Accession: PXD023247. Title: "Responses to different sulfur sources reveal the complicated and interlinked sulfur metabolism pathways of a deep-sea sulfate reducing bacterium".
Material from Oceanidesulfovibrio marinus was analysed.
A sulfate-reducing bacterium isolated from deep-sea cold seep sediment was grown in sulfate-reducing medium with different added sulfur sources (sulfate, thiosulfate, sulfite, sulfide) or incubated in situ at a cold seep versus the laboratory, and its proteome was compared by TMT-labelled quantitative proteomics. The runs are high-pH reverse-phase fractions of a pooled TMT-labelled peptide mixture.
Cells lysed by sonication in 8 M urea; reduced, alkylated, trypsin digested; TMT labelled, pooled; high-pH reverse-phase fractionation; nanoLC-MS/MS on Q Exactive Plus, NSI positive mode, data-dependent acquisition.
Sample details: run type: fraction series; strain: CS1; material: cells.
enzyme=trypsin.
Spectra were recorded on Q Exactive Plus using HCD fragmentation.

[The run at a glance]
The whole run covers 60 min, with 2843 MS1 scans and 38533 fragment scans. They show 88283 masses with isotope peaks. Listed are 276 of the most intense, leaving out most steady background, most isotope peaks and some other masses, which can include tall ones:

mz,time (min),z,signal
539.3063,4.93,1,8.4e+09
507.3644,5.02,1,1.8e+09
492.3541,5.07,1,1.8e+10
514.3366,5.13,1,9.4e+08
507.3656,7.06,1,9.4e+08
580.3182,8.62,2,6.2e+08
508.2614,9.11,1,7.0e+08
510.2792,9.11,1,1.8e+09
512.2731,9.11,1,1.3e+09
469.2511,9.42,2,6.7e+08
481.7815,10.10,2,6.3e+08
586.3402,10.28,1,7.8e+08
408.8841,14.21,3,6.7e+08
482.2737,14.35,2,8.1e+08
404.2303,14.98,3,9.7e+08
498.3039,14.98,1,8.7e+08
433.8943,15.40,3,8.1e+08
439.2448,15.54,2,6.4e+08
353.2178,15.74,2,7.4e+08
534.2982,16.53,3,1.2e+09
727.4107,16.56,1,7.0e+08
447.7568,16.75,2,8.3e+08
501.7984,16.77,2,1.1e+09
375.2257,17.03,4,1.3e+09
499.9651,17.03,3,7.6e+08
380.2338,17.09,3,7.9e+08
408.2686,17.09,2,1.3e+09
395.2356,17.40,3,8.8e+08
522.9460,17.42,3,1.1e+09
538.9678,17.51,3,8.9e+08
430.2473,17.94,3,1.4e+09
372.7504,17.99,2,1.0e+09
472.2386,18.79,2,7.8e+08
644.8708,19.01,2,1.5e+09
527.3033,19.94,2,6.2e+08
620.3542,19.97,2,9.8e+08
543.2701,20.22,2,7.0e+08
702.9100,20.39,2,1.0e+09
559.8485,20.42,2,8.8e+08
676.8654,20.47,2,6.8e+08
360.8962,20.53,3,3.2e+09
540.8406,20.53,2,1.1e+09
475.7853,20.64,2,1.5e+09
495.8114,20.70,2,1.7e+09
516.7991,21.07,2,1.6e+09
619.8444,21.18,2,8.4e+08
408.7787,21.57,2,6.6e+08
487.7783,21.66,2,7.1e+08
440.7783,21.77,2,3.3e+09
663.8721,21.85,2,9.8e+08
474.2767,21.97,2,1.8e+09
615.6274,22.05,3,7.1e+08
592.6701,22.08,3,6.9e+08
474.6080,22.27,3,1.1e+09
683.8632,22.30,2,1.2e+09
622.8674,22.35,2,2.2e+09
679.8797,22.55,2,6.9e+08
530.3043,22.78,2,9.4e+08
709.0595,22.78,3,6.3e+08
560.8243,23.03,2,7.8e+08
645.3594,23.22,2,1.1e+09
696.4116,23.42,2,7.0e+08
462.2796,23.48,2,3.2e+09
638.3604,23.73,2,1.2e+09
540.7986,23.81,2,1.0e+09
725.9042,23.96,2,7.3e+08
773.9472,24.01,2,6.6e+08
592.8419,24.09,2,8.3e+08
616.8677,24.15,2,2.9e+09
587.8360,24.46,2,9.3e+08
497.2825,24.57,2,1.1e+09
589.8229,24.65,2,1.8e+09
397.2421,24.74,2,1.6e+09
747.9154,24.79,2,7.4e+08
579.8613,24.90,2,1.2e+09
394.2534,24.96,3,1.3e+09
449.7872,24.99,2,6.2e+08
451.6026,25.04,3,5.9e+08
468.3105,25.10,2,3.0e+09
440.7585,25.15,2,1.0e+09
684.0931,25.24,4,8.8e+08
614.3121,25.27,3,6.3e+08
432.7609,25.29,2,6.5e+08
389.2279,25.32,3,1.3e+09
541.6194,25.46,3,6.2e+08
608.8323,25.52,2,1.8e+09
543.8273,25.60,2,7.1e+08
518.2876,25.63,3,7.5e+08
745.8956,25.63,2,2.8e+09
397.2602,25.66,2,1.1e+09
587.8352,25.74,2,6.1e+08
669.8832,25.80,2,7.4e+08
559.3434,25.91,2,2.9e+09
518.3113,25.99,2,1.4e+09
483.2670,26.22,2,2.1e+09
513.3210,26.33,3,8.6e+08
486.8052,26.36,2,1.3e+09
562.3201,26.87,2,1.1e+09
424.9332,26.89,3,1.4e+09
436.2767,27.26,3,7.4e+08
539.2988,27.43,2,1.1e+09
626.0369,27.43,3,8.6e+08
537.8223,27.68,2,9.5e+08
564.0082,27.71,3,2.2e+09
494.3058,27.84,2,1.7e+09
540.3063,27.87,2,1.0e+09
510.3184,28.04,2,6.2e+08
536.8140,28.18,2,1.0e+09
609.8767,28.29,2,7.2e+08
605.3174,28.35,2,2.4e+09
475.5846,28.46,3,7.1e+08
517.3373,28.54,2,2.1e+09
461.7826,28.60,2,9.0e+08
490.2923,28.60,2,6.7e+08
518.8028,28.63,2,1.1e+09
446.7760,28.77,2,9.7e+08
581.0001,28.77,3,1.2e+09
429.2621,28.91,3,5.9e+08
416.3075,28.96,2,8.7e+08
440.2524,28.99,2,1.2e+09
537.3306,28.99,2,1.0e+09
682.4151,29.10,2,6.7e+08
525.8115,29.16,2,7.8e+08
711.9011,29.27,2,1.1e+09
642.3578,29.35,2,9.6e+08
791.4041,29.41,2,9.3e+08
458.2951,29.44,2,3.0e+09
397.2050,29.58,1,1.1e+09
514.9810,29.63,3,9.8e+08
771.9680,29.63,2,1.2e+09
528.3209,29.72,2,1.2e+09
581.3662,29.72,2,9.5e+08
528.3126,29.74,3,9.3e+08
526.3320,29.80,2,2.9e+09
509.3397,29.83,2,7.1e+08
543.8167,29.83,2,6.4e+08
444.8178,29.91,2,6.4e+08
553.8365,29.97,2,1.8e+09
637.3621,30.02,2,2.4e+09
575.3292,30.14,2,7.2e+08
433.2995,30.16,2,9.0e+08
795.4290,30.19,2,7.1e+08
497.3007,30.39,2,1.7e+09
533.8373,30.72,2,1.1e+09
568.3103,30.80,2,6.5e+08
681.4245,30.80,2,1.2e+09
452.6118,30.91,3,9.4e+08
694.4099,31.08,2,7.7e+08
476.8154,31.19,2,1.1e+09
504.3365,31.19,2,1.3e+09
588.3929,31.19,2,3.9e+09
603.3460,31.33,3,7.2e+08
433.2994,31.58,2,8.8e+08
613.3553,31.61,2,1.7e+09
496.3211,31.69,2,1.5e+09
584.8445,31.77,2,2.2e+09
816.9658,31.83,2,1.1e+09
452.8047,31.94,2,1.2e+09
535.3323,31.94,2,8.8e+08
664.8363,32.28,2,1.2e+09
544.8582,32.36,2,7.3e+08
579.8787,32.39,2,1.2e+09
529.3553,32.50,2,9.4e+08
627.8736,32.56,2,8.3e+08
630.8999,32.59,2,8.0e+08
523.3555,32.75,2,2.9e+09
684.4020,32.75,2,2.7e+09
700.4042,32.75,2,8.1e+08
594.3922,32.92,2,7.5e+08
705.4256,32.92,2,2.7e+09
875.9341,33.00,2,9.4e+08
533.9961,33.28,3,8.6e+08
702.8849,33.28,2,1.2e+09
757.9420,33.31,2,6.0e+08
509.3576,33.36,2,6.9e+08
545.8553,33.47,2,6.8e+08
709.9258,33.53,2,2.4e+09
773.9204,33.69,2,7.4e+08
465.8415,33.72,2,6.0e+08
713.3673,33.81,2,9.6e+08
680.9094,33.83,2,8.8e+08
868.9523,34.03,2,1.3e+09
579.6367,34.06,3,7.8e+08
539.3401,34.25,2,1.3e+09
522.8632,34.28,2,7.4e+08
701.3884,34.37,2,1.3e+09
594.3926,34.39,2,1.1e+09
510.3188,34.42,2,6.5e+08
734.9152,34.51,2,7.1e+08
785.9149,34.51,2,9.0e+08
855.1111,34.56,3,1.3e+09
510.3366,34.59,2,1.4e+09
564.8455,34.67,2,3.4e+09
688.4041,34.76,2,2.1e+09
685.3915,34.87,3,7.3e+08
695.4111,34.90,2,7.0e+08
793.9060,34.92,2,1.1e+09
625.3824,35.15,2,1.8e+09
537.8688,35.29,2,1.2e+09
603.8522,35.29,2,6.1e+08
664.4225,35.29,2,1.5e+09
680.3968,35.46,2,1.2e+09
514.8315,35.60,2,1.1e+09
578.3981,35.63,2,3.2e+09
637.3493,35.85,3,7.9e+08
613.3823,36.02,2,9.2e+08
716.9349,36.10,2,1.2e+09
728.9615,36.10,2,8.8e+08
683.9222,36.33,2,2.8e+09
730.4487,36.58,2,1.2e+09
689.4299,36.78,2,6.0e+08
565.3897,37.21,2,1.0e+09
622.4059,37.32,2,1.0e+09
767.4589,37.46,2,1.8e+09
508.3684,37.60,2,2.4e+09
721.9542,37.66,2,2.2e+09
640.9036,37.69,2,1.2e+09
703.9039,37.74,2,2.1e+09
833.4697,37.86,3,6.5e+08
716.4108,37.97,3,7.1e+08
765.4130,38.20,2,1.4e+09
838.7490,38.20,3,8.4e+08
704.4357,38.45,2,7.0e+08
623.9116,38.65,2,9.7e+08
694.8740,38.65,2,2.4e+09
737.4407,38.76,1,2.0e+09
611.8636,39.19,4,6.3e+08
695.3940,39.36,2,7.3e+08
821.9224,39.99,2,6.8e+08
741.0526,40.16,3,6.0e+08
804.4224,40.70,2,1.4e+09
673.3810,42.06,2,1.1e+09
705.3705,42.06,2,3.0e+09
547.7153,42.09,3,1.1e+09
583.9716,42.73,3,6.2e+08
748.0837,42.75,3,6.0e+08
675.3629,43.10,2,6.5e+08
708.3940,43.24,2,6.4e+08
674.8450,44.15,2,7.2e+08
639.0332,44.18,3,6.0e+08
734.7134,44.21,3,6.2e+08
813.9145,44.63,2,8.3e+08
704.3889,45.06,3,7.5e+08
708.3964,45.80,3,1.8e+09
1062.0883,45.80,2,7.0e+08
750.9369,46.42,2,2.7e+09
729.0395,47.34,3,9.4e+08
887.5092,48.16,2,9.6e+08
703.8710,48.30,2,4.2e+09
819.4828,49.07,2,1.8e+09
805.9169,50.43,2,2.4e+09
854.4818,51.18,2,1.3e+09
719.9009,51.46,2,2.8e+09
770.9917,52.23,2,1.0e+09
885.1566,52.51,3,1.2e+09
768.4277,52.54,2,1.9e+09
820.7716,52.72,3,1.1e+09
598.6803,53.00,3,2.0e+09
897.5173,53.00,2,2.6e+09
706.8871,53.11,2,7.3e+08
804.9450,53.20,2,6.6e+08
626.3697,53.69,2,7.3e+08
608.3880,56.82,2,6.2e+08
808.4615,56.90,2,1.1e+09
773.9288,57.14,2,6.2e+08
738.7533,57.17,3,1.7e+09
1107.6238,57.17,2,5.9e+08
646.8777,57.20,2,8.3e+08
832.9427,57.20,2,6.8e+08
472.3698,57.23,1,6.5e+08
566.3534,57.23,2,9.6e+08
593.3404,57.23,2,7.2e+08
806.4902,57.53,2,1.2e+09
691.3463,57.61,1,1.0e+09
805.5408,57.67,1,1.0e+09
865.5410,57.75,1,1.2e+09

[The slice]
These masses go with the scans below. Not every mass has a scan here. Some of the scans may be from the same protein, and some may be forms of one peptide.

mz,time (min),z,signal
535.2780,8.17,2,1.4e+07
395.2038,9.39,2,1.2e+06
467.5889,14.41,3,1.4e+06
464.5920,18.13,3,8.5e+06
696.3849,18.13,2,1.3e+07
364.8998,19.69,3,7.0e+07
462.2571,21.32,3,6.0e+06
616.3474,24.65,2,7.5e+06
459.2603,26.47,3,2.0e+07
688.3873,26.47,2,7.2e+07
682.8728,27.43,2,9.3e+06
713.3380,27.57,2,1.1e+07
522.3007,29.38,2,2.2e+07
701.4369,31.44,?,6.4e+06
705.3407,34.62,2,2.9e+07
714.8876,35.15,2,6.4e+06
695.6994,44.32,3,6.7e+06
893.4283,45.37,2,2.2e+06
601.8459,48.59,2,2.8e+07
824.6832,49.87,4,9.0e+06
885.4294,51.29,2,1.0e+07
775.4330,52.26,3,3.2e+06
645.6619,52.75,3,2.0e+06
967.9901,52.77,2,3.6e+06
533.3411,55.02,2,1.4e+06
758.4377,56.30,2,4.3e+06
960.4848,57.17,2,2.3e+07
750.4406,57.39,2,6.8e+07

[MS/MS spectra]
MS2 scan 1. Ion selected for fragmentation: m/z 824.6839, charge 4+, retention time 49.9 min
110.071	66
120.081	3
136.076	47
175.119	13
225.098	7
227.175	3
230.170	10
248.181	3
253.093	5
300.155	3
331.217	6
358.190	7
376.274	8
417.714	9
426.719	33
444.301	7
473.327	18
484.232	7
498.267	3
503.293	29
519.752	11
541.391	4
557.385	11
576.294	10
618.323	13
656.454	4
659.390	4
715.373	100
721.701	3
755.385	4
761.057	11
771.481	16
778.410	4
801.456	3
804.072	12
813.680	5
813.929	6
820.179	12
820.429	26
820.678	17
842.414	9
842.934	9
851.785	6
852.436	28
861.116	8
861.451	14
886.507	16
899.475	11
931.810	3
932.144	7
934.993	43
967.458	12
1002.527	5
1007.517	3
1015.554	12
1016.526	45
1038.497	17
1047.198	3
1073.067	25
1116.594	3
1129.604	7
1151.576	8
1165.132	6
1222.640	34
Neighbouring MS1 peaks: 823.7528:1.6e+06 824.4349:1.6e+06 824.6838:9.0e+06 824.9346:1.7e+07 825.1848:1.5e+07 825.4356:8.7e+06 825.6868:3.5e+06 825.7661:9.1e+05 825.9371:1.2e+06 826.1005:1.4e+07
Candidates, best first:
- (tmt)-TLIVDDETPARDELAYLLADHPDVQTR - very high, 99%
From: Response regulator transcription factor (E8L03_01080, A0ABX6NAI1)
What each peak is:
110.071 → imm(H)
136.076 → imm(Y)
175.119 → y1
225.098 → internal DH-CO
227.175 → internal LI
230.170 → whole tag
253.093 → internal DH
300.155 → internal LAD
331.217 → b1
358.190 → y6++
417.714 → y7-H2O++
426.719 → y7++
444.301 → b2
484.232 → y8++
503.293 → y4
519.752 → y9++
557.385 → b3
576.294 → y10++
618.323 → y5
656.454 → b4
715.373 → y6
761.057 → y20+++
771.481 → b5
778.410 → b12++
804.072 → y21+++
820.179 → precursor-H2O++++
820.429 → precursor-NH3++++
820.678 → precursor-NH3++++ isotope
842.414 → y22+++
842.934 → b13++
852.436 → y7
861.116 → b21+++
861.451 → b21+++ isotope
886.507 → b6
899.475 → b14++
931.810 → b23+++
932.144 → b23+++ isotope
934.993 → b15++
967.458 → y8
1007.517 → b25+++
1015.554 → b7
1016.526 → b16++
1038.497 → y9
1073.067 → b17++
1116.594 → b8
1129.604 → b18++
1151.576 → y10
1165.132 → b19++
1222.640 → b20++

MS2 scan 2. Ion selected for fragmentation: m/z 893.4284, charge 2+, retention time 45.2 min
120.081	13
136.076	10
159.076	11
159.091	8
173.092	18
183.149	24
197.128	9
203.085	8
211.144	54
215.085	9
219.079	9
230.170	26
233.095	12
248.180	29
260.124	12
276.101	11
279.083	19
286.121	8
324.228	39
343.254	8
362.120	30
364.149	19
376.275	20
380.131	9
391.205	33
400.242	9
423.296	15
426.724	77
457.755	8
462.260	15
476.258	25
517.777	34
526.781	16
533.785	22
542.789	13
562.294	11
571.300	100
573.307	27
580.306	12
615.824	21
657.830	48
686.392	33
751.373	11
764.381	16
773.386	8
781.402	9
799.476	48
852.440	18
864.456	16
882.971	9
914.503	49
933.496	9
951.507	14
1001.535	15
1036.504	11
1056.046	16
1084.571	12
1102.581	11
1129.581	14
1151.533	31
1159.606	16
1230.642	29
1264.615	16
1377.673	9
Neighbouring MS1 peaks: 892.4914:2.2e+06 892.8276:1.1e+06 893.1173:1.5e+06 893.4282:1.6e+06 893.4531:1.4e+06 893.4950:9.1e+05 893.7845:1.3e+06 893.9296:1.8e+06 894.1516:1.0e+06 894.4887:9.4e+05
Candidates, best first:
- (tmt)-DLDLIDSTGAM(ox)MTAS - high, 95%
From: Glycine betaine ABC transporter substrate-binding protein (DQK91_03140, A0A6P1ZJF1)
What each peak is:
159.076 → y2-H2O
230.170 → whole tag
260.124 → y3-H2O
276.101 → internal GAM(ox)
362.120 → internal M(ox)MT-H2O
380.131 → internal M(ox)MT
573.307 → b3
686.392 → b4
799.476 → b5
914.503 → b6
1001.535 → b7
1084.571 → b8-H2O
1102.581 → b8
1159.606 → b9
1230.642 → b10
1377.673 → b11

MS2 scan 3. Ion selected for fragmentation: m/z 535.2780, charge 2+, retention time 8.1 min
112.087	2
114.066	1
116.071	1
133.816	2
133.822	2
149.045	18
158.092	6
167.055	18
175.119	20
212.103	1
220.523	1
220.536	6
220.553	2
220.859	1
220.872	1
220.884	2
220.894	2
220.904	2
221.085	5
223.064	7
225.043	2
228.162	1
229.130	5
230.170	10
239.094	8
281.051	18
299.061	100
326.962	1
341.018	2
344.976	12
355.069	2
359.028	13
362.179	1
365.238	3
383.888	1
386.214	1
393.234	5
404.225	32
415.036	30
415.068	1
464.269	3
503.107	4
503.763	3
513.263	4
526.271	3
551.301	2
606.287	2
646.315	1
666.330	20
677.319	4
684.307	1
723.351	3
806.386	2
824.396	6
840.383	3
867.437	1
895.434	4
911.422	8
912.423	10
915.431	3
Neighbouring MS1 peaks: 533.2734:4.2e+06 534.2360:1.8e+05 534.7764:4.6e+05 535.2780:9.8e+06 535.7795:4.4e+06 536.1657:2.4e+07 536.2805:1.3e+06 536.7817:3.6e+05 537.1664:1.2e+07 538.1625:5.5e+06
Candidates, best first:
- (tmt)-YASDGTAR - very high, 99%
From: Ammonium transporter (DQK91_05060, A0A6P1ZNX3)
What each peak is:
112.087 → imm(R-NH3)
158.092 → y1-NH3
175.119 → y1
229.130 → y2-NH3
230.170 → whole tag
365.238 → a1
386.214 → y4-H2O
393.234 → b1
404.225 → y4
464.269 → b2
526.271 → precursor-H2O++
551.301 → b3
606.287 → y6
666.330 → b4
677.319 → y7
723.351 → b5
806.386 → b6-H2O
824.396 → b6
867.437 → a7
895.434 → b7

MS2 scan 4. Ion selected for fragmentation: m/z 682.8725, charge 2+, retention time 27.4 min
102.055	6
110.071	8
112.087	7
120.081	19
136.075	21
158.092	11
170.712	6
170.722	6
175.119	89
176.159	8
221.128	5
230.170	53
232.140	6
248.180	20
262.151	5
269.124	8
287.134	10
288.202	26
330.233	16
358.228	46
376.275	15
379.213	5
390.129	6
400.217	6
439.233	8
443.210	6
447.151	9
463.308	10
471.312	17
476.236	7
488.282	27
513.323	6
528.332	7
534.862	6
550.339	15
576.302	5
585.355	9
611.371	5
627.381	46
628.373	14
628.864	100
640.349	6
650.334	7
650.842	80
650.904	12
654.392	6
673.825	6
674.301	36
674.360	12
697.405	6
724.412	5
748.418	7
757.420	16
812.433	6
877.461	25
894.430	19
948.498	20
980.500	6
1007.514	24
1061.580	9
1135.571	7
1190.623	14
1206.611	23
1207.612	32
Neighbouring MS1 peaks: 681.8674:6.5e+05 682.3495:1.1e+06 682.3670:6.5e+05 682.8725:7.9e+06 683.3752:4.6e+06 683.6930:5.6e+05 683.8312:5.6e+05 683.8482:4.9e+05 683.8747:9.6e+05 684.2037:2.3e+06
Candidates, best first:
- (tmt)-QLGGYEALER - very high, 99%
From: NADH-quinone oxidoreductase subunit F (DQK91_11055, A0A6P1ZG62)
What each peak is:
102.055 → imm(E)
112.087 → imm(R-NH3)
136.075 → imm(Y)
158.092 → y1-NH3
175.119 → y1
230.170 → whole tag
287.134 → y2-NH3
330.233 → a1
358.228 → b1
400.217 → y3-NH3
443.210 → internal EALE
471.312 → b2
488.282 → y4
528.332 → b3
585.355 → b4
674.360 → precursor-NH3++
748.418 → b5
877.461 → b6
894.430 → y8
948.498 → b7
1007.514 → y9
1061.580 → b8
1190.623 → b9

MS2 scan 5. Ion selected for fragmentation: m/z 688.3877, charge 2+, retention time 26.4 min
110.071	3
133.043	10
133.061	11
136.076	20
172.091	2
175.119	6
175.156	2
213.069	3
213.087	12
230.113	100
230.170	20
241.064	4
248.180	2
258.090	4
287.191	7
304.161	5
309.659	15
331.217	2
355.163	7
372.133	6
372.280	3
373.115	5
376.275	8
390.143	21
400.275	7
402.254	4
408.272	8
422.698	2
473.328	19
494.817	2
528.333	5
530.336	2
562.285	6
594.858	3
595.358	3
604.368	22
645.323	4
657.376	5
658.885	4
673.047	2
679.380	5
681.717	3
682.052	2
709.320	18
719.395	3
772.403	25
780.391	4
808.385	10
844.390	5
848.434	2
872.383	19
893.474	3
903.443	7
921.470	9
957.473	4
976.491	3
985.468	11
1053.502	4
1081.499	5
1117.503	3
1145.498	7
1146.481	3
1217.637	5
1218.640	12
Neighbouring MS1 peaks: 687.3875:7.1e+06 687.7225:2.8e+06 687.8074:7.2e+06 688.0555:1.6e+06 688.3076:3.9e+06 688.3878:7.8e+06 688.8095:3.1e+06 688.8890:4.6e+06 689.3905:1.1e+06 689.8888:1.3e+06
Candidates, best first:
- (tmt)-GLQEDMPK(tmt) - very high, 99%
From: Glycine betaine ABC transporter substrate-binding protein (DQK91_03140, A0A6P1ZJF1)
What each peak is:
230.170 → whole tag
287.191 → b1
372.280 → a2
376.275 → y1
400.275 → b2
473.328 → y2
528.333 → b3
604.368 → y3
657.376 → b4
679.380 → precursor-H2O++
719.395 → y4
772.403 → b5
848.434 → y5
903.443 → b6
976.491 → y6

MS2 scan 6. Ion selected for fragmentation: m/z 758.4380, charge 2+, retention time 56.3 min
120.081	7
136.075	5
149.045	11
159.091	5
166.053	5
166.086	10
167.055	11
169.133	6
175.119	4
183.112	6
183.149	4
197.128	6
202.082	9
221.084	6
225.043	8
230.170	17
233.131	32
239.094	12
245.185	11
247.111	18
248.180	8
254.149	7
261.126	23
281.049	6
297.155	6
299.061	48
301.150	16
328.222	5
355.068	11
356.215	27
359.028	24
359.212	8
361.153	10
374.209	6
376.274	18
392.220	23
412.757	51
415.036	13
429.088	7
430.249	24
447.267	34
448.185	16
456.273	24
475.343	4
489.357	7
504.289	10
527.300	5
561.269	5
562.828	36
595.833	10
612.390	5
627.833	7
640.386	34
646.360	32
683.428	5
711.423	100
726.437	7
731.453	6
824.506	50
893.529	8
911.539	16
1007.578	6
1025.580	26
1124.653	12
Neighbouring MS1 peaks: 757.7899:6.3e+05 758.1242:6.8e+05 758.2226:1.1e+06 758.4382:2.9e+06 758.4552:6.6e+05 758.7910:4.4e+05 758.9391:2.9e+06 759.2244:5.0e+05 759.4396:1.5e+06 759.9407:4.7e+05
Candidates, best first:
- (tmt)-EAPIAISNVM(ox)LL - very high, 99%
From: Large ribosomal subunit protein uL24 (rplX, A0A6P1ZGQ6)
What each peak is:
230.170 → whole tag
245.185 → y2
301.150 → internal SNV
328.222 → y3-CH4SO
359.212 → b1
361.153 → internal NVM(ox)
374.209 → y3-H2O
392.220 → y3
430.249 → b2
448.185 → internal SNVM(ox)
527.300 → b3
612.390 → a4
640.386 → b4
683.428 → a5
711.423 → b5
726.437 → precursor-CH4SO++
824.506 → b6
893.529 → b7-H2O
911.539 → b7
1007.578 → b8-H2O
1025.580 → b8
1124.653 → b9

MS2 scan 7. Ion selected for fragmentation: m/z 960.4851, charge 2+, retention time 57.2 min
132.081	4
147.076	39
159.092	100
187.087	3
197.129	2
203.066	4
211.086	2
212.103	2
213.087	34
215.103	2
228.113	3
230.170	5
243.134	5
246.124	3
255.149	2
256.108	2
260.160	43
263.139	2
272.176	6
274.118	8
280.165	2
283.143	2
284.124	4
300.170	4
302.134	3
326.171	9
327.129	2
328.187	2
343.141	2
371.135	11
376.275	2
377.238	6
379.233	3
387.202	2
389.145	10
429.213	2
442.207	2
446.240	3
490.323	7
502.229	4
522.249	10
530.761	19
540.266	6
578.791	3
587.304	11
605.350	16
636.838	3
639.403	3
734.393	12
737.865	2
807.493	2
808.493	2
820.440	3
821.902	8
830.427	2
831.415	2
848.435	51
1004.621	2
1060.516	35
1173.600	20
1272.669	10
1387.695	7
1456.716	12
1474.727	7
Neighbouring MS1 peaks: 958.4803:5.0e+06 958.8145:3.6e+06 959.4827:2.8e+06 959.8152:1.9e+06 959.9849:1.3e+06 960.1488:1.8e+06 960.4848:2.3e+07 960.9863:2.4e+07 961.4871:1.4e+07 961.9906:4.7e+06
Candidates, best first:
- (tmt)-FIDENPDLVN(deam)SWLQ - very high, 99%
From: Glycine betaine ABC transporter substrate-binding protein (DQK91_03140, A0A6P1ZJF1)
What each peak is:
147.076 → y1
159.092 → imm(W)
203.066 → internal N(deam)S
212.103 → internal NP
213.087 → internal PD
215.103 → internal VN(deam)
230.170 → whole tag
243.134 → y2-NH3
246.124 → internal SW-CO
256.108 → internal SW-H2O
260.160 → y2
272.176 → internal WL-CO
274.118 → internal SW
284.124 → internal VN(deam)S-H2O
300.170 → internal WL
302.134 → internal VN(deam)S
326.171 → internal PDL
327.129 → internal NPD
328.187 → internal DLV
371.135 → internal N(deam)SW-H2O
377.238 → b1
387.202 → internal SWL
389.145 → internal N(deam)SW
429.213 → y3-NH3
446.240 → y3
490.323 → b2
502.229 → internal N(deam)SWL
540.266 → internal PDLVN(deam)
605.350 → b3
734.393 → b4
820.440 → a5
830.427 → b5-H2O
831.415 → b5-NH3
848.435 → b5
1060.516 → b7
1173.600 → b8
1272.669 → b9
1387.695 → b10
1456.716 → b11-H2O
1474.727 → b11

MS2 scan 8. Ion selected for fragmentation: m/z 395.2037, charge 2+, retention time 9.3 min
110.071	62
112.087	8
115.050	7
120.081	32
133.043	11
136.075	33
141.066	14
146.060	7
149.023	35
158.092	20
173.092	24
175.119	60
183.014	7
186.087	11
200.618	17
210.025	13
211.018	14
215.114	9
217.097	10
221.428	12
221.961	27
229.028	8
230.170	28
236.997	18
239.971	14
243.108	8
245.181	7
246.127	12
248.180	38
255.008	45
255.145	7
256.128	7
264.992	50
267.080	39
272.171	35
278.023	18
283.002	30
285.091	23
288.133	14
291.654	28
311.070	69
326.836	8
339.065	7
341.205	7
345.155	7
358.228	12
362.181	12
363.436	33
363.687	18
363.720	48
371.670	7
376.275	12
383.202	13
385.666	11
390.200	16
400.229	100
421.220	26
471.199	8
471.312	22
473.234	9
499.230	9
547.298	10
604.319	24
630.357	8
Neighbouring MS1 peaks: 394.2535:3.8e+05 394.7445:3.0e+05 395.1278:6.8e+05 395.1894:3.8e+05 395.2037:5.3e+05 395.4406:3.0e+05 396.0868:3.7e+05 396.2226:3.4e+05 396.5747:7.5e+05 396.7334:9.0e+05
Candidates, best first:
- GGAGFPAGR - very high, 98%
From: NADH-quinone oxidoreductase subunit F (DQK91_11055, A0A6P1ZG62)
What each peak is:
112.087 → imm(R-NH3)
115.050 → b2
120.081 → imm(F)
158.092 → a3
175.119 → y1
186.087 → b3
200.618 → y4++
215.114 → y2-NH3
243.108 → b4
383.202 → y4-NH3
400.229 → y4
547.298 → y5
604.319 → y6

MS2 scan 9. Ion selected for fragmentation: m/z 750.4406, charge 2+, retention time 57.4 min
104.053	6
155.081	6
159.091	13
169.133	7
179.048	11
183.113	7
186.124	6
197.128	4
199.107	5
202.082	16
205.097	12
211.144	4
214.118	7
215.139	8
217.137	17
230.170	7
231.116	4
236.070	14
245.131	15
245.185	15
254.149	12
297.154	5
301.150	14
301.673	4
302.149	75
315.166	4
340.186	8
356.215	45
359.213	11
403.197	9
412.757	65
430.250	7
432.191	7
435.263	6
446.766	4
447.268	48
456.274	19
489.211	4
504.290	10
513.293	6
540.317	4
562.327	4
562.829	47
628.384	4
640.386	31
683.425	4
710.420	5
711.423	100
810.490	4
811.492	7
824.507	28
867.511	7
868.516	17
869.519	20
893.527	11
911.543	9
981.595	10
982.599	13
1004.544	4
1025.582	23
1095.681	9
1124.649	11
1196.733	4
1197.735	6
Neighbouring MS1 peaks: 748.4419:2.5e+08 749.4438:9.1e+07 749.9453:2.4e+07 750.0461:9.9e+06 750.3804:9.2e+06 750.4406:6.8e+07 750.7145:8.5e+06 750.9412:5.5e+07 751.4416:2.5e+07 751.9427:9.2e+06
Relative to scan 6, this peptide measures about 15.99 Da lighter. The peaks in common include scan 6's b2, b4, b5, b6, b7, b8, b9 and y2.
Candidates, best first:
- (tmt)-EAPIAISNVMLL - very high, 99%
From: Large ribosomal subunit protein uL24 (rplX, A0A6P1ZGQ6)
What each peak is:
104.053 → imm(M)
230.170 → whole tag
245.185 → y2
297.154 → internal ISN-H2O
301.150 → internal SNV
315.166 → internal ISN
359.213 → b1
430.250 → b2
432.191 → internal SNVM
640.386 → b4
683.425 → a5
711.423 → b5
824.507 → b6
893.527 → b7-H2O
911.543 → b7
1025.582 → b8
1124.649 → b9

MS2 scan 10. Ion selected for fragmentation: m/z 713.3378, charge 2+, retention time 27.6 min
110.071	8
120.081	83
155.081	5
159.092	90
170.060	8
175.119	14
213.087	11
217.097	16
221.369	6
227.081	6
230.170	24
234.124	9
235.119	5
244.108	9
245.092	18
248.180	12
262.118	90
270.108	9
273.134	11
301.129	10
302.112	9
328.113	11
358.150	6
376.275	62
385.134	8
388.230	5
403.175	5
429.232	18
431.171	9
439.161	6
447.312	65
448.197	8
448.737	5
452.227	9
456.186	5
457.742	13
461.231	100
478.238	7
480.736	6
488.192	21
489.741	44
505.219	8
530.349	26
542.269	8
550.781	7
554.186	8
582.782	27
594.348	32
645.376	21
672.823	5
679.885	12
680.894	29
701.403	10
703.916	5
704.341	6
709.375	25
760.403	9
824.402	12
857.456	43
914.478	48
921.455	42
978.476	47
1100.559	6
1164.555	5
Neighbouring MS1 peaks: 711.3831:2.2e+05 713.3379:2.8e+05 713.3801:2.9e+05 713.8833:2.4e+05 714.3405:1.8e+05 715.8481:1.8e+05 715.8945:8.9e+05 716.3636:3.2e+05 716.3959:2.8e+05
Candidates, best first:
- FNWGPDDM(ox)AK(tmt) - very high, 99%
From: Glycine betaine ABC transporter substrate-binding protein (DQK91_03140, A0A6P1ZJF1)
What each peak is:
120.081 → imm(F)
155.081 → internal GP
159.092 → imm(W)
213.087 → internal PD
230.170 → whole tag
234.124 → a2
244.108 → b2-H2O
245.092 → b2-NH3
262.118 → b2
270.108 → internal GPD
273.134 → internal NW-CO
301.129 → internal NW
328.113 → internal PDD
358.150 → internal NWG
376.275 → y1
385.134 → internal GPDD
429.232 → y6-CH4SO++
431.171 → b3-NH3
447.312 → y2
448.197 → b3
452.227 → y6-H2O++
456.186 → internal WGPD
457.742 → y7-CH4SO++
461.231 → y6++
480.736 → y7-H2O++
488.192 → b4-NH3
489.741 → y7++
505.219 → b4
530.349 → y3-CH4SO
550.781 → y8-CH4SO++
582.782 → y8++
594.348 → y3
645.376 → y4-CH4SO
709.375 → y4
760.403 → y5-CH4SO
824.402 → y5
857.456 → y6-CH4SO
914.478 → y7-CH4SO
921.455 → y6
978.476 → y7
1100.559 → y8-CH4SO
1164.555 → y8

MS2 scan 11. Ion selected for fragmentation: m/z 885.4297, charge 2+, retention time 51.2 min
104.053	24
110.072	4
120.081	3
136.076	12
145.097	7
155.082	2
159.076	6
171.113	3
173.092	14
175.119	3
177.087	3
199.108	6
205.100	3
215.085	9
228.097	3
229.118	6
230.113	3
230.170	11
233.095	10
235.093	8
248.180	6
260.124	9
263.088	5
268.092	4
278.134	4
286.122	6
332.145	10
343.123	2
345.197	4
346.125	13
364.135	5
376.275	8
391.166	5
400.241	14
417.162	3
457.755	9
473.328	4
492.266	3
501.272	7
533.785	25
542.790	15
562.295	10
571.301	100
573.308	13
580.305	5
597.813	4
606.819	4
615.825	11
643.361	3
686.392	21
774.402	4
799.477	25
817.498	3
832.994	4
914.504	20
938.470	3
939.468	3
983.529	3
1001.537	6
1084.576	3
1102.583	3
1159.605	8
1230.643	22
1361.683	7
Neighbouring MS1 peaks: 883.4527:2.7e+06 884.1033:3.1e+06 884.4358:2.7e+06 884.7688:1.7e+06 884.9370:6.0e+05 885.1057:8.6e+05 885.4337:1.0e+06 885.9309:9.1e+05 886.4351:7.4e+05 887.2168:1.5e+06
Relative to scan 2, the neutral mass is about 16.00 Da lighter. Shared peaks include that scan's b3, b4, b5, b6, b7, b8, b9 and b10. Moved by the same mass: that scan's b11 to 1361.683.
Candidates, best first:
- (tmt)-DLDLIDSTGAMMTAS - very high, 99%
From: Glycine betaine ABC transporter substrate-binding protein (DQK91_03140, A0A6P1ZJF1)
What each peak is:
104.053 → imm(M)
159.076 → y2-H2O
177.087 → y2
230.113 → internal TGA
230.170 → whole tag
260.124 → y3-H2O
278.134 → y3
345.197 → b1
346.125 → internal MMT-H2O
364.135 → internal MMT
391.166 → y4-H2O
573.308 → b3
686.392 → b4
799.477 → b5
914.504 → b6
983.529 → b7-H2O
1001.537 → b7
1084.576 → b8-H2O
1102.583 → b8
1159.605 → b9
1230.643 → b10
1361.683 → b11

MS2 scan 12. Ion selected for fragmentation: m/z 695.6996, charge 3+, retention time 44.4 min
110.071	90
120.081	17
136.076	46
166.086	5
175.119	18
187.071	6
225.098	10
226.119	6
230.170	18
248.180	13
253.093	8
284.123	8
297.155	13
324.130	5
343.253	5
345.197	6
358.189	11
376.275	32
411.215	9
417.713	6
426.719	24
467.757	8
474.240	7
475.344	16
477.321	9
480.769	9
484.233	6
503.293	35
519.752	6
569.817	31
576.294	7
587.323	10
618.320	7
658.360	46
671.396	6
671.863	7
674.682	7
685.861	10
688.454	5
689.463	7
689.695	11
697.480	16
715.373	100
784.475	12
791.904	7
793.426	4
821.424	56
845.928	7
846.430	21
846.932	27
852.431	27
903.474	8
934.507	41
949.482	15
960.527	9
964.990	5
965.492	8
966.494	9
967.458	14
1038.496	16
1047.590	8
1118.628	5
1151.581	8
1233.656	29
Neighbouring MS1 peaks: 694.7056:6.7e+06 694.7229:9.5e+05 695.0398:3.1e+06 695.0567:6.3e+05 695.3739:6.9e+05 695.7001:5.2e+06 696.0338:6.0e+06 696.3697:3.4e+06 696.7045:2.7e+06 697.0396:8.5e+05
Compared with scan 1, the neutral mass is about 1210.63 Da lighter. The peaks in common include scan 1's y7, y7++, y8, y8++, y9, y9++, y10 and y10++.
Candidates, best first:
- (tmt)-DELAYLLADHPDVQTR - very high, 99%
From: Response regulator transcription factor (E8L03_01080, A0ABX6NAI1)
What each peak is:
110.071 → imm(H)
136.076 → imm(Y)
175.119 → y1
187.071 → internal AD
225.098 → internal DH-CO
230.170 → whole tag
253.093 → internal DH
324.130 → internal ADH
345.197 → b1
358.189 → y6++
417.713 → y7-H2O++
426.719 → y7++
474.240 → b2
484.233 → y8++
503.293 → y4
519.752 → y9++
576.294 → y10++
587.323 → b3
618.320 → y5
658.360 → b4
685.861 → b10++
689.695 → precursor-H2O+++
715.373 → y6
791.904 → b12++
793.426 → a5
821.424 → b5
852.431 → y7
934.507 → b6
967.458 → y8
1038.496 → y9
1047.590 → b7
1118.628 → b8
1151.581 → y10
1233.656 → b9

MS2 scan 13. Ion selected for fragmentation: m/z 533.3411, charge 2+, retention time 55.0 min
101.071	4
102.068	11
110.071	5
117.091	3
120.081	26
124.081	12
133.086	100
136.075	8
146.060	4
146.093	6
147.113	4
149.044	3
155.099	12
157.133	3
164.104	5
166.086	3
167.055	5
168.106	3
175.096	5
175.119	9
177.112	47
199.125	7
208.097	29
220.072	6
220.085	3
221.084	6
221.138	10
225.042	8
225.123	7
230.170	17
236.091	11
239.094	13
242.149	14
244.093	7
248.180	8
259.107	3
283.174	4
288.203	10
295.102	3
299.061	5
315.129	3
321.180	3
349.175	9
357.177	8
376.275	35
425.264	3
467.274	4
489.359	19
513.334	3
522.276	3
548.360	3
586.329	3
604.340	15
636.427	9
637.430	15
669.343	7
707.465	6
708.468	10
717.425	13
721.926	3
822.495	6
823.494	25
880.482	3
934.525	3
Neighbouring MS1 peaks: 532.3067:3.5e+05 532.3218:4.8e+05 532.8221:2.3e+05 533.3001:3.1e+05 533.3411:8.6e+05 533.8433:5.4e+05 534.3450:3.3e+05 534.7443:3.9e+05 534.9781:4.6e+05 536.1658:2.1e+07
Candidates, best first: no peptide assigned

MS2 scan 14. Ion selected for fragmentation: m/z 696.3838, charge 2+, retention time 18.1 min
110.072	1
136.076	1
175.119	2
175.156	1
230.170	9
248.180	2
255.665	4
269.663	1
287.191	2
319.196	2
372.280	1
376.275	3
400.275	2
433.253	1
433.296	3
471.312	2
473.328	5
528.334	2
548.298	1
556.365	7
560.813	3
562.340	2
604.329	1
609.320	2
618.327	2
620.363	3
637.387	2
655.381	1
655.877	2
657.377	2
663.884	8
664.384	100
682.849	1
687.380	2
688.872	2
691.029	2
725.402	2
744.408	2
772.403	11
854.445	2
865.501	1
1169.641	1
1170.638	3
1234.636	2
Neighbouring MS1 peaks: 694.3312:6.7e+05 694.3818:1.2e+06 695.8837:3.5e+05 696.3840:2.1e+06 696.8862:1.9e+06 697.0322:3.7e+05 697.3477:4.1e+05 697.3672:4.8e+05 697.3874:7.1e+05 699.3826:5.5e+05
Relative to scan 5, this peptide measures about 15.99 Da heavier. Shared peaks include that scan's b1, b2, b3, b4, b5, y1 and y2. Shifted by that mass: scan 5's y3 to 620.363.
Candidates, best first:
- (tmt)-GLQEDM(ox)PK(tmt) - very high, 99%
From: Glycine betaine ABC transporter substrate-binding protein (DQK91_03140, A0A6P1ZJF1)
What each peak is:
230.170 → whole tag
287.191 → b1
372.280 → a2
376.275 → y1
400.275 → b2
473.328 → y2
528.334 → b3
556.365 → y3-CH4SO
620.363 → y3
657.377 → b4
664.384 → precursor-CH4SO++
687.380 → precursor-H2O++
744.408 → a5
772.403 → b5

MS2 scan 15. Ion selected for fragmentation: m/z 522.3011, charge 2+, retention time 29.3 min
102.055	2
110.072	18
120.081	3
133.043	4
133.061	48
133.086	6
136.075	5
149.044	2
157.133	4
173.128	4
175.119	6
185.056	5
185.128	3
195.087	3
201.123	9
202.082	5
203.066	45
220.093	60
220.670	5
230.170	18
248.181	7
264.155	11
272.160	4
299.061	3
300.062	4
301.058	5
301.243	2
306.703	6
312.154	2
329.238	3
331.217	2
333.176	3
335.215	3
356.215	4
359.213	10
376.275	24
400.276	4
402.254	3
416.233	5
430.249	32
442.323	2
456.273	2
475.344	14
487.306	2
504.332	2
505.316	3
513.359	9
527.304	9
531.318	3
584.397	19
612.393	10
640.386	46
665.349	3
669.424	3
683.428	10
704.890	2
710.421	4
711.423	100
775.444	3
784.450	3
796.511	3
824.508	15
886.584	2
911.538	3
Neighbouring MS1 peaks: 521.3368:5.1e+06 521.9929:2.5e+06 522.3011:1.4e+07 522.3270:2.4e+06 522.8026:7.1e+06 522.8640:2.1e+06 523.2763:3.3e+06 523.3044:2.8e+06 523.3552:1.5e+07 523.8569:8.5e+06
Against scan 9, the neutral mass is about 456.28 Da lighter. Shared peaks include that scan's b1, b2, b4, b5, b6 and b7.
Candidates, best first:
- (tmt)-EAPIAISN - very high, 99%
From: Large ribosomal subunit protein uL24 (rplX, A0A6P1ZGQ6)
What each peak is:
102.055 → imm(E)
133.061 → y1
157.133 → internal IA-CO
173.128 → internal IS-CO
185.128 → internal IA
201.123 → internal IS
202.082 → y2-H2O
203.066 → y2-NH3
220.093 → y2
230.170 → whole tag
272.160 → internal AIS
331.217 → a1
333.176 → y3
359.213 → b1
402.254 → a2
430.249 → b2
527.304 → b3
612.393 → a4
640.386 → b4
683.428 → a5
711.423 → b5
796.511 → a6
824.508 → b6
911.538 → b7

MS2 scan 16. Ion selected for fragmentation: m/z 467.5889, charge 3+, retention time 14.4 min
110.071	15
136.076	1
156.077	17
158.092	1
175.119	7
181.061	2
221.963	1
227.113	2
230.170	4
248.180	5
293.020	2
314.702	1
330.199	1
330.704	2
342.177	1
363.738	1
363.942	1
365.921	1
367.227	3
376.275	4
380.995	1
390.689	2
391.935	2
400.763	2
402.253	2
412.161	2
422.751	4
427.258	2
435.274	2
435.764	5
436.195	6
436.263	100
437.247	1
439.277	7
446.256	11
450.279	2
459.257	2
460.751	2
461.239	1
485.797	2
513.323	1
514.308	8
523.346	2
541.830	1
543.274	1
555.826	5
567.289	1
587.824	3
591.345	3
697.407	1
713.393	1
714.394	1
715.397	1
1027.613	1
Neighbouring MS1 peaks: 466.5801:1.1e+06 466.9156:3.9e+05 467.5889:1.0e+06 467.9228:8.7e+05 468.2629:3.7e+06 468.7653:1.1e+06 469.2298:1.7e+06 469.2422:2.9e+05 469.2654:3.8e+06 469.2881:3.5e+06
Candidates, best first:
- (tmt)-RLETVAAGM(ox)AH - very high, 99%
From: NADH-quinone oxidoreductase subunit F (DQK91_11055, A0A6P1ZG62)
What each peak is:
110.071 → imm(H)
156.077 → y1
227.113 → y2
230.170 → whole tag
314.702 → b3++
446.256 → precursor-CH4SO+++
450.279 → b6++
485.797 → b7++
514.308 → b8++
587.824 → b9++
1027.613 → b8

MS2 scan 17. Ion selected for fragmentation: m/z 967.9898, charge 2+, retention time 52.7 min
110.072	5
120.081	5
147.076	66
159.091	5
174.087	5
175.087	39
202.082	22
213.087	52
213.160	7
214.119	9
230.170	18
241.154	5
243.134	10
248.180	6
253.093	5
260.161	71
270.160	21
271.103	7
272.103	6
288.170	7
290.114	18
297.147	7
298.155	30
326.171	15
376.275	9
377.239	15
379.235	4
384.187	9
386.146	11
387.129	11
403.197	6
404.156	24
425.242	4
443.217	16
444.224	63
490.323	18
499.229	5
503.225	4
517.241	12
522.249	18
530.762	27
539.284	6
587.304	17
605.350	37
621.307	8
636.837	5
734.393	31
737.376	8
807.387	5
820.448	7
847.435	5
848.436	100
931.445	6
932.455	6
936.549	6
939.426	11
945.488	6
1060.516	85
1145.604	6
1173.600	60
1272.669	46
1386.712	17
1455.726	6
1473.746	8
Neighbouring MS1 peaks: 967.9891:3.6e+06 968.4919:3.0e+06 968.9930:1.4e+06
Compared with scan 7, the neutral mass is about 15.01 Da heavier. Shared peaks include scan 7's b3, b4, b5, b7, b8, b9, y1 and y2.
Candidates, best first:
- (tmt)-FIDENPDLVNSW(ox)LQ - high, 90%
From: Glycine betaine ABC transporter substrate-binding protein (DQK91_03140, A0A6P1ZJF1)
What each peak is:
120.081 → imm(F)
147.076 → y1
159.091 → imm(W)
174.087 → internal NS-CO
202.082 → internal NS
213.087 → internal PD
213.160 → internal LV
214.119 → internal VN
230.170 → whole tag
243.134 → y2-NH3
260.161 → y2
272.103 → internal SW(ox)-H2O
290.114 → internal SW(ox)
326.171 → internal PDL
377.239 → b1
386.146 → internal NSW(ox)-H2O
403.197 → internal SW(ox)L
404.156 → internal NSW(ox)
425.242 → internal PDLV
444.224 → y3-H2O
490.323 → b2
503.225 → internal VNSW(ox)
517.241 → internal NSW(ox)L
539.284 → internal PDLVN
605.350 → b3
734.393 → b4
848.436 → b5
945.488 → b6
1060.516 → b7
1145.604 → a8
1173.600 → b8
1272.669 → b9
1386.712 → b10
1455.726 → b11-H2O
1473.746 → b11

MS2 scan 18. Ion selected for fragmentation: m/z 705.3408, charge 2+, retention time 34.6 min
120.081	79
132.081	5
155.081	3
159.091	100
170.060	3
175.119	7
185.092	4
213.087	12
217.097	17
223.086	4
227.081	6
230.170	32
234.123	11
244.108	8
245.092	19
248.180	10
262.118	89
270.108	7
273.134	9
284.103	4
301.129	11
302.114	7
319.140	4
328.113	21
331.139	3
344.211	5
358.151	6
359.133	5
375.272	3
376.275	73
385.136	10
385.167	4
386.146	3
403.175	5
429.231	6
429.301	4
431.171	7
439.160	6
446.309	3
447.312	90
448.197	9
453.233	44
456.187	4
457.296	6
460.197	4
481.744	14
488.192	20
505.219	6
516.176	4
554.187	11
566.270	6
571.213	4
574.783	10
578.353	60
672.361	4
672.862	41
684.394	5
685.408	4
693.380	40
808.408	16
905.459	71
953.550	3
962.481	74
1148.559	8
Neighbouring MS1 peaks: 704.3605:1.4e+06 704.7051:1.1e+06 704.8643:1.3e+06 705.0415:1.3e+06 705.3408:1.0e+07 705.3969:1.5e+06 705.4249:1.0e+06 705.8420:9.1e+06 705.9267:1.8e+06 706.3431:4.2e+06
Against scan 10, the neutral mass is about 15.99 Da lighter. The peaks in common include scan 10's b2, b3, b4, y1 and y2. Shifted by that mass, divided by the ion's charge: scan 10's y3 to 578.353, y4 to 693.380, y5 to 808.408, y6 to 905.459, y6++ to 453.233.
Candidates, best first:
- FNWGPDDMAK(tmt) - very high, 99%
From: Glycine betaine ABC transporter substrate-binding protein (DQK91_03140, A0A6P1ZJF1)
What each peak is:
120.081 → imm(F)
155.081 → internal GP
159.091 → imm(W)
185.092 → internal PD-CO
213.087 → internal PD
230.170 → whole tag
234.123 → a2
244.108 → b2-H2O
245.092 → b2-NH3
262.118 → b2
270.108 → internal GPD
273.134 → internal NW-CO
301.129 → internal NW
328.113 → internal PDD
358.151 → internal NWG
376.275 → y1
385.136 → internal GPDD
429.301 → y2-H2O
431.171 → b3-NH3
447.312 → y2
448.197 → b3
453.233 → y6++
456.187 → internal WGPD
481.744 → y7++
488.192 → b4-NH3
505.219 → b4
566.270 → y8-NH3++
574.783 → y8++
578.353 → y3
693.380 → y4
808.408 → y5
905.459 → y6
962.481 → y7
1148.559 → y8

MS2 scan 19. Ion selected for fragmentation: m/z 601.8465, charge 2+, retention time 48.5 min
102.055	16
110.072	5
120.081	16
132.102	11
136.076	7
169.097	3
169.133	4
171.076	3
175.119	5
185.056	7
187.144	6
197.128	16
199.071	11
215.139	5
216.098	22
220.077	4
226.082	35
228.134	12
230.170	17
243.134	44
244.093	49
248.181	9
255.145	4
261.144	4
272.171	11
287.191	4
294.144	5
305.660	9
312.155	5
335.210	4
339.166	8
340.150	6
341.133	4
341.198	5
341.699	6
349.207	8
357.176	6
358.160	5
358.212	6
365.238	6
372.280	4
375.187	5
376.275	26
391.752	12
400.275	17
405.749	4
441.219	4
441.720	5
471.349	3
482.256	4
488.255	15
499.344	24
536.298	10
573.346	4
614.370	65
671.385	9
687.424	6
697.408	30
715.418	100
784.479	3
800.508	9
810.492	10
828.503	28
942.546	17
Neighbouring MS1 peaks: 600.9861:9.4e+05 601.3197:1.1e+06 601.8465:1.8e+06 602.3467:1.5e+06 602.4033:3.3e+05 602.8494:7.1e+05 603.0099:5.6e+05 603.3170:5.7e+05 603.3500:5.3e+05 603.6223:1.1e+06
Candidates, best first:
- (tmt)-GLVDTINEL - very high, 99%
From: Nucleoside 2-deoxyribosyltransferase (E8L03_14550, A0ABX6NL06)
What each peak is:
102.055 → imm(E)
132.102 → y1
187.144 → internal TI-CO
197.128 → internal TI-H2O
215.139 → internal TI
216.098 → internal NE-CO
226.082 → internal NE-H2O
228.134 → internal IN
230.170 → whole tag
243.134 → y2-H2O
244.093 → internal NE
261.144 → y2
287.191 → b1
357.176 → y3-H2O
358.160 → y3-NH3
372.280 → a2
375.187 → y3
400.275 → b2
471.349 → a3
499.344 → b3
614.370 → b4
687.424 → a5
697.408 → b5-H2O
715.418 → b5
800.508 → a6
810.492 → b6-H2O
828.503 → b6
942.546 → b7

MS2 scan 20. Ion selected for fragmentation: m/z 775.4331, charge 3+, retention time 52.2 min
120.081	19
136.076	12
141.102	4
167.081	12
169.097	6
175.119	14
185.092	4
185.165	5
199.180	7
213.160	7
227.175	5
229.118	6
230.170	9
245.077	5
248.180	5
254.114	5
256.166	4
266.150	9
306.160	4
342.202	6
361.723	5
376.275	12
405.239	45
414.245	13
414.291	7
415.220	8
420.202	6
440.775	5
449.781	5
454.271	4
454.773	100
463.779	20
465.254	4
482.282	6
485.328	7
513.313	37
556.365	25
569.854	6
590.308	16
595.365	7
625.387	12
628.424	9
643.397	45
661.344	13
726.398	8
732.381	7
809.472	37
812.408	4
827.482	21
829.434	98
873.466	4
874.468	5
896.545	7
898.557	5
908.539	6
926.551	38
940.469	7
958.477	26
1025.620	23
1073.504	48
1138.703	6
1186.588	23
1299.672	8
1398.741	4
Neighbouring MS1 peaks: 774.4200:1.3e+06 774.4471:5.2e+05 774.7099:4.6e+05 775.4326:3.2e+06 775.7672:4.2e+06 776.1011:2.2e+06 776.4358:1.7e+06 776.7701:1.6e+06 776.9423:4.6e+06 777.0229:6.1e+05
Candidates, best first:
- (tmt)-AIAASPSVVLLDEPAAGLNMR - very high, 99%
From: ABC transporter ATP-binding protein (livG, A0A6P1ZK91)
What each peak is:
141.102 → internal PA-CO
167.081 → internal SP-H2O
169.097 → internal PA
175.119 → y1
185.092 → internal SP
185.165 → internal VL-CO
199.180 → internal LL-CO
213.160 → internal VL
227.175 → internal LL
229.118 → internal LD
230.170 → whole tag
245.077 → internal DE
256.166 → internal IAA
306.160 → y2
342.202 → internal LLD
414.291 → b2
415.220 → y8++
420.202 → y3
485.328 → b3
556.365 → b4
590.308 → y5
625.387 → b5-H2O
643.397 → b5
661.344 → y6
732.381 → y7
809.472 → b7-H2O
812.408 → y8-NH3
827.482 → b7
829.434 → y8
898.557 → a8
908.539 → b8-H2O
926.551 → b8
940.469 → y9-H2O
958.477 → y9
1025.620 → b9
1073.504 → y10
1138.703 → b10
1186.588 → y11
1299.672 → y12
1398.741 → y13

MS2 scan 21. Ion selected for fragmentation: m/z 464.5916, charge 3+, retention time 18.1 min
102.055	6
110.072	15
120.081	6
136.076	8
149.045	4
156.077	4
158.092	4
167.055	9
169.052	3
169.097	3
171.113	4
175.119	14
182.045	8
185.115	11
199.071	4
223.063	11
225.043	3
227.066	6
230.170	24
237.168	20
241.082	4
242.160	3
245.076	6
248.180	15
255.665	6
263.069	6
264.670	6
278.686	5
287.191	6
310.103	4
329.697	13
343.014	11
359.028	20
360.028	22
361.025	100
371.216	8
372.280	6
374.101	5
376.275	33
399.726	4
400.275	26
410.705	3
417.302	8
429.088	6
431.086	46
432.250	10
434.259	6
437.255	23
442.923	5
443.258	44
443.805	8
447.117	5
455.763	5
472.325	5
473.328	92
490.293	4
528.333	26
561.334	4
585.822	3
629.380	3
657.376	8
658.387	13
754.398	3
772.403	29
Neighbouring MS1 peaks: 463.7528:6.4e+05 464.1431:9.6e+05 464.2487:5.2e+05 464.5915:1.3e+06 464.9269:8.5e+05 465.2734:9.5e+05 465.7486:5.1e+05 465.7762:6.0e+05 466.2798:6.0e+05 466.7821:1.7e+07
Same neutral mass as scan 14, at another charge and at about the same time. Shared peaks include scan 14's b1, b2, b3, b4, b5, y1 and y2.
Candidates, best first:
- (tmt)-GLQEDM(ox)PK(tmt) - very high, 99%
From: Glycine betaine ABC transporter substrate-binding protein (DQK91_03140, A0A6P1ZJF1)
What each peak is:
102.055 → imm(E)
230.170 → whole tag
237.168 → y2++
287.191 → b1
372.280 → a2
376.275 → y1
400.275 → b2
443.258 → precursor-CH4SO+++
473.328 → y2
528.333 → b3
629.380 → a4
657.376 → b4
754.398 → b5-H2O
772.403 → b5

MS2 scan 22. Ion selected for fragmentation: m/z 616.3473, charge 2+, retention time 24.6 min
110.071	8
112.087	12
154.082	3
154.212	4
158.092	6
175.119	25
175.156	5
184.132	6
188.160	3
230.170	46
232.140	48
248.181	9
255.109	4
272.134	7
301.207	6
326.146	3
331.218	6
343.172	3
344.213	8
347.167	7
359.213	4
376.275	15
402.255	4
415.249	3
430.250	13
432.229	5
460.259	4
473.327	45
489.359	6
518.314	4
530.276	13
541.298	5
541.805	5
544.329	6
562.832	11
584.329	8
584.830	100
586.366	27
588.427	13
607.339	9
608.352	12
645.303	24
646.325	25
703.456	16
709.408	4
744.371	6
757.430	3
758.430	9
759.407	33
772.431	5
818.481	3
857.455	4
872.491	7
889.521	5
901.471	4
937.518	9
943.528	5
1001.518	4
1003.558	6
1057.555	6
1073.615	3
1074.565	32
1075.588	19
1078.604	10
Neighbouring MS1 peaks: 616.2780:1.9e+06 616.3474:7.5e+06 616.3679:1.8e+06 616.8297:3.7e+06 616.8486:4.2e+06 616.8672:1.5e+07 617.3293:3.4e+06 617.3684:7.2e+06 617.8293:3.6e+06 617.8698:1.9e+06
Candidates, best first:
- (tmt)-TEADLLANR - very high, 99%
From: histidine kinase (DQK91_19345, A0A6P1ZAZ2)
What each peak is:
112.087 → imm(R-NH3)
158.092 → y1-NH3
175.119 → y1
230.170 → whole tag
272.134 → y2-NH3
331.218 → b1
343.172 → y3-NH3
460.259 → b2
586.366 → y5
607.339 → precursor-H2O++
646.325 → b4
759.407 → b5
772.431 → y7
872.491 → b6
901.471 → y8
943.528 → b7
Probable co-eluting peptide: (tmt)-NADDVLK(tmt) [z=2] - y1 376.275, b2 415.249, y2 489.359, b3 530.276, y3 588.427, b4 645.303, y4 703.456, b5 744.371, y5 818.481, b6 857.455, y6 889.521

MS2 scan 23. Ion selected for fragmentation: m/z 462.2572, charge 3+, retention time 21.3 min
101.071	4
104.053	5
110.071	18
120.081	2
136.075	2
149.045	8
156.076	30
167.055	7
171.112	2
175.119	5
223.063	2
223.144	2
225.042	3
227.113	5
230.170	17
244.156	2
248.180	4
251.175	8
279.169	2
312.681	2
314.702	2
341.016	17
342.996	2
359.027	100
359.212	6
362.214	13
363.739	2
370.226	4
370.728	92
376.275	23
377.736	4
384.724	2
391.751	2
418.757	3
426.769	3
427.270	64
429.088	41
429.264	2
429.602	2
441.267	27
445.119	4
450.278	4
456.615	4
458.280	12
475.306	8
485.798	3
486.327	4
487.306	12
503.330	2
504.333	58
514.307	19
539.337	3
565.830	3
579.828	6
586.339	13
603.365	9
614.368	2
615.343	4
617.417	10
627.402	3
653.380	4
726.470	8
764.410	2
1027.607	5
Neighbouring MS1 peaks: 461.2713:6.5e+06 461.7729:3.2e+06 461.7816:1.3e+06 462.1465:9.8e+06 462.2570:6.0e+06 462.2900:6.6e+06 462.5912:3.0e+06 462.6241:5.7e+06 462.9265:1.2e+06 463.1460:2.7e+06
Against scan 16, this peptide measures about 16.00 Da lighter. Recurring here: scan 16's b3++, b6++, b7++, b8, b8++, y1 and y2. Moved by the same mass, divided by the ion's charge: scan 16's b9++ to 579.828.
Candidates, best first:
- (tmt)-RLETVAAGMAH - low, 55%
From: NADH-quinone oxidoreductase subunit F (DQK91_11055, A0A6P1ZG62), if the peptide is right
What each peak is:
104.053 → imm(M)
110.071 → imm(H)
156.076 → y1
227.113 → y2
230.170 → whole tag
314.702 → b3++
450.278 → b6++
485.798 → b7++
514.307 → b8++
579.828 → b9++
615.343 → b10++
1027.607 → b8

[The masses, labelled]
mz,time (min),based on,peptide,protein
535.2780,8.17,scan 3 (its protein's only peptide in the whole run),(tmt)-YASDGTAR,Ammonium transporter (A0A6P1ZNX3) (rests on one peptide)
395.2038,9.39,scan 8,GGAGFPAGR,NADH-quinone oxidoreductase subunit F (A0A6P1ZG62)
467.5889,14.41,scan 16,(tmt)-RLETVAAGM(ox)AH,NADH-quinone oxidoreductase subunit F (A0A6P1ZG62)
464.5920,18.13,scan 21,(tmt)-GLQEDM(ox)PK(tmt),Glycine betaine ABC transporter substrate-binding protein (A0A6P1ZJF1)
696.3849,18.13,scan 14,(tmt)-GLQEDM(ox)PK(tmt),Glycine betaine ABC transporter substrate-binding protein (A0A6P1ZJF1)
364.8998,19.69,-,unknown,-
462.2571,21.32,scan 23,(tmt)-RLETVAAGMAH (uncertain),"NADH-quinone oxidoreductase subunit F (A0A6P1ZG62), if the peptide is right"
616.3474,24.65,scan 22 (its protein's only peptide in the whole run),(tmt)-TEADLLANR,histidine kinase (A0A6P1ZAZ2) (rests on one peptide)
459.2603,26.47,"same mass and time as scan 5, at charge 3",(tmt)-GLQEDMPK(tmt),Glycine betaine ABC transporter substrate-binding protein (A0A6P1ZJF1)
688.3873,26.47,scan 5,(tmt)-GLQEDMPK(tmt),Glycine betaine ABC transporter substrate-binding protein (A0A6P1ZJF1)
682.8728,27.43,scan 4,(tmt)-QLGGYEALER,NADH-quinone oxidoreductase subunit F (A0A6P1ZG62)
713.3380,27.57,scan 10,FNWGPDDM(ox)AK(tmt),Glycine betaine ABC transporter substrate-binding protein (A0A6P1ZJF1)
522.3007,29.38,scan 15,(tmt)-EAPIAISN,rplX
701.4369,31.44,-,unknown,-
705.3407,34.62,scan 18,FNWGPDDMAK(tmt),Glycine betaine ABC transporter substrate-binding protein (A0A6P1ZJF1)
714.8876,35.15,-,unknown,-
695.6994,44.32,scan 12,(tmt)-DELAYLLADHPDVQTR,Response regulator transcription factor (A0ABX6NAI1)
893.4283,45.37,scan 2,(tmt)-DLDLIDSTGAM(ox)MTAS,Glycine betaine ABC transporter substrate-binding protein (A0A6P1ZJF1)
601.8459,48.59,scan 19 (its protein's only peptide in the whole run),(tmt)-GLVDTINEL,Nucleoside 2-deoxyribosyltransferase (A0ABX6NL06) (rests on one peptide)
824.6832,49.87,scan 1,(tmt)-TLIVDDETPARDELAYLLADHPDVQTR,Response regulator transcription factor (A0ABX6NAI1)
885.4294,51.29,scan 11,(tmt)-DLDLIDSTGAMMTAS,Glycine betaine ABC transporter substrate-binding protein (A0A6P1ZJF1)
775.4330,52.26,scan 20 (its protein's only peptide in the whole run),(tmt)-AIAASPSVVLLDEPAAGLNMR,livG (rests on one peptide)
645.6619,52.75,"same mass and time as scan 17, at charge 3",(tmt)-FIDENPDLVNSW(ox)LQ,Glycine betaine ABC transporter substrate-binding protein (A0A6P1ZJF1)
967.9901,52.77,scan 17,(tmt)-FIDENPDLVNSW(ox)LQ,Glycine betaine ABC transporter substrate-binding protein (A0A6P1ZJF1)
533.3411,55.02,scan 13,unknown,-
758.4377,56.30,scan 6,(tmt)-EAPIAISNVM(ox)LL,rplX
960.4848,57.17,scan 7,(tmt)-FIDENPDLVN(deam)SWLQ,Glycine betaine ABC transporter substrate-binding protein (A0A6P1ZJF1)
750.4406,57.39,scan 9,(tmt)-EAPIAISNVMLL,rplX

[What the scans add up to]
- Scans 1 and 12: 2 peptides of Response regulator transcription factor (E8L03_01080, A0ABX6NAI1). These scans cover residues 5-31 of its 267 residues.
- Scans 2, 5, 7, 10, 11, 14, 17, 18 and 21: 4 peptides of Glycine betaine ABC transporter substrate-binding protein (DQK91_03140, A0A6P1ZJF1). These scans cover residues 162-176, 228-235, 243-252 and 270-283 of its 283 residues.
- Scans 4, 8 and 16: 3 peptides of NADH-quinone oxidoreductase subunit F (DQK91_11055, A0A6P1ZG62). These scans cover residues 24-33, 56-64 and 375-385 of its 439 residues. Scan 23 may belong here too.
- Scans 6, 9 and 15: 2 peptides of Large ribosomal subunit protein uL24 (rplX, A0A6P1ZGQ6). These scans cover residues 64-75 of its 107 residues.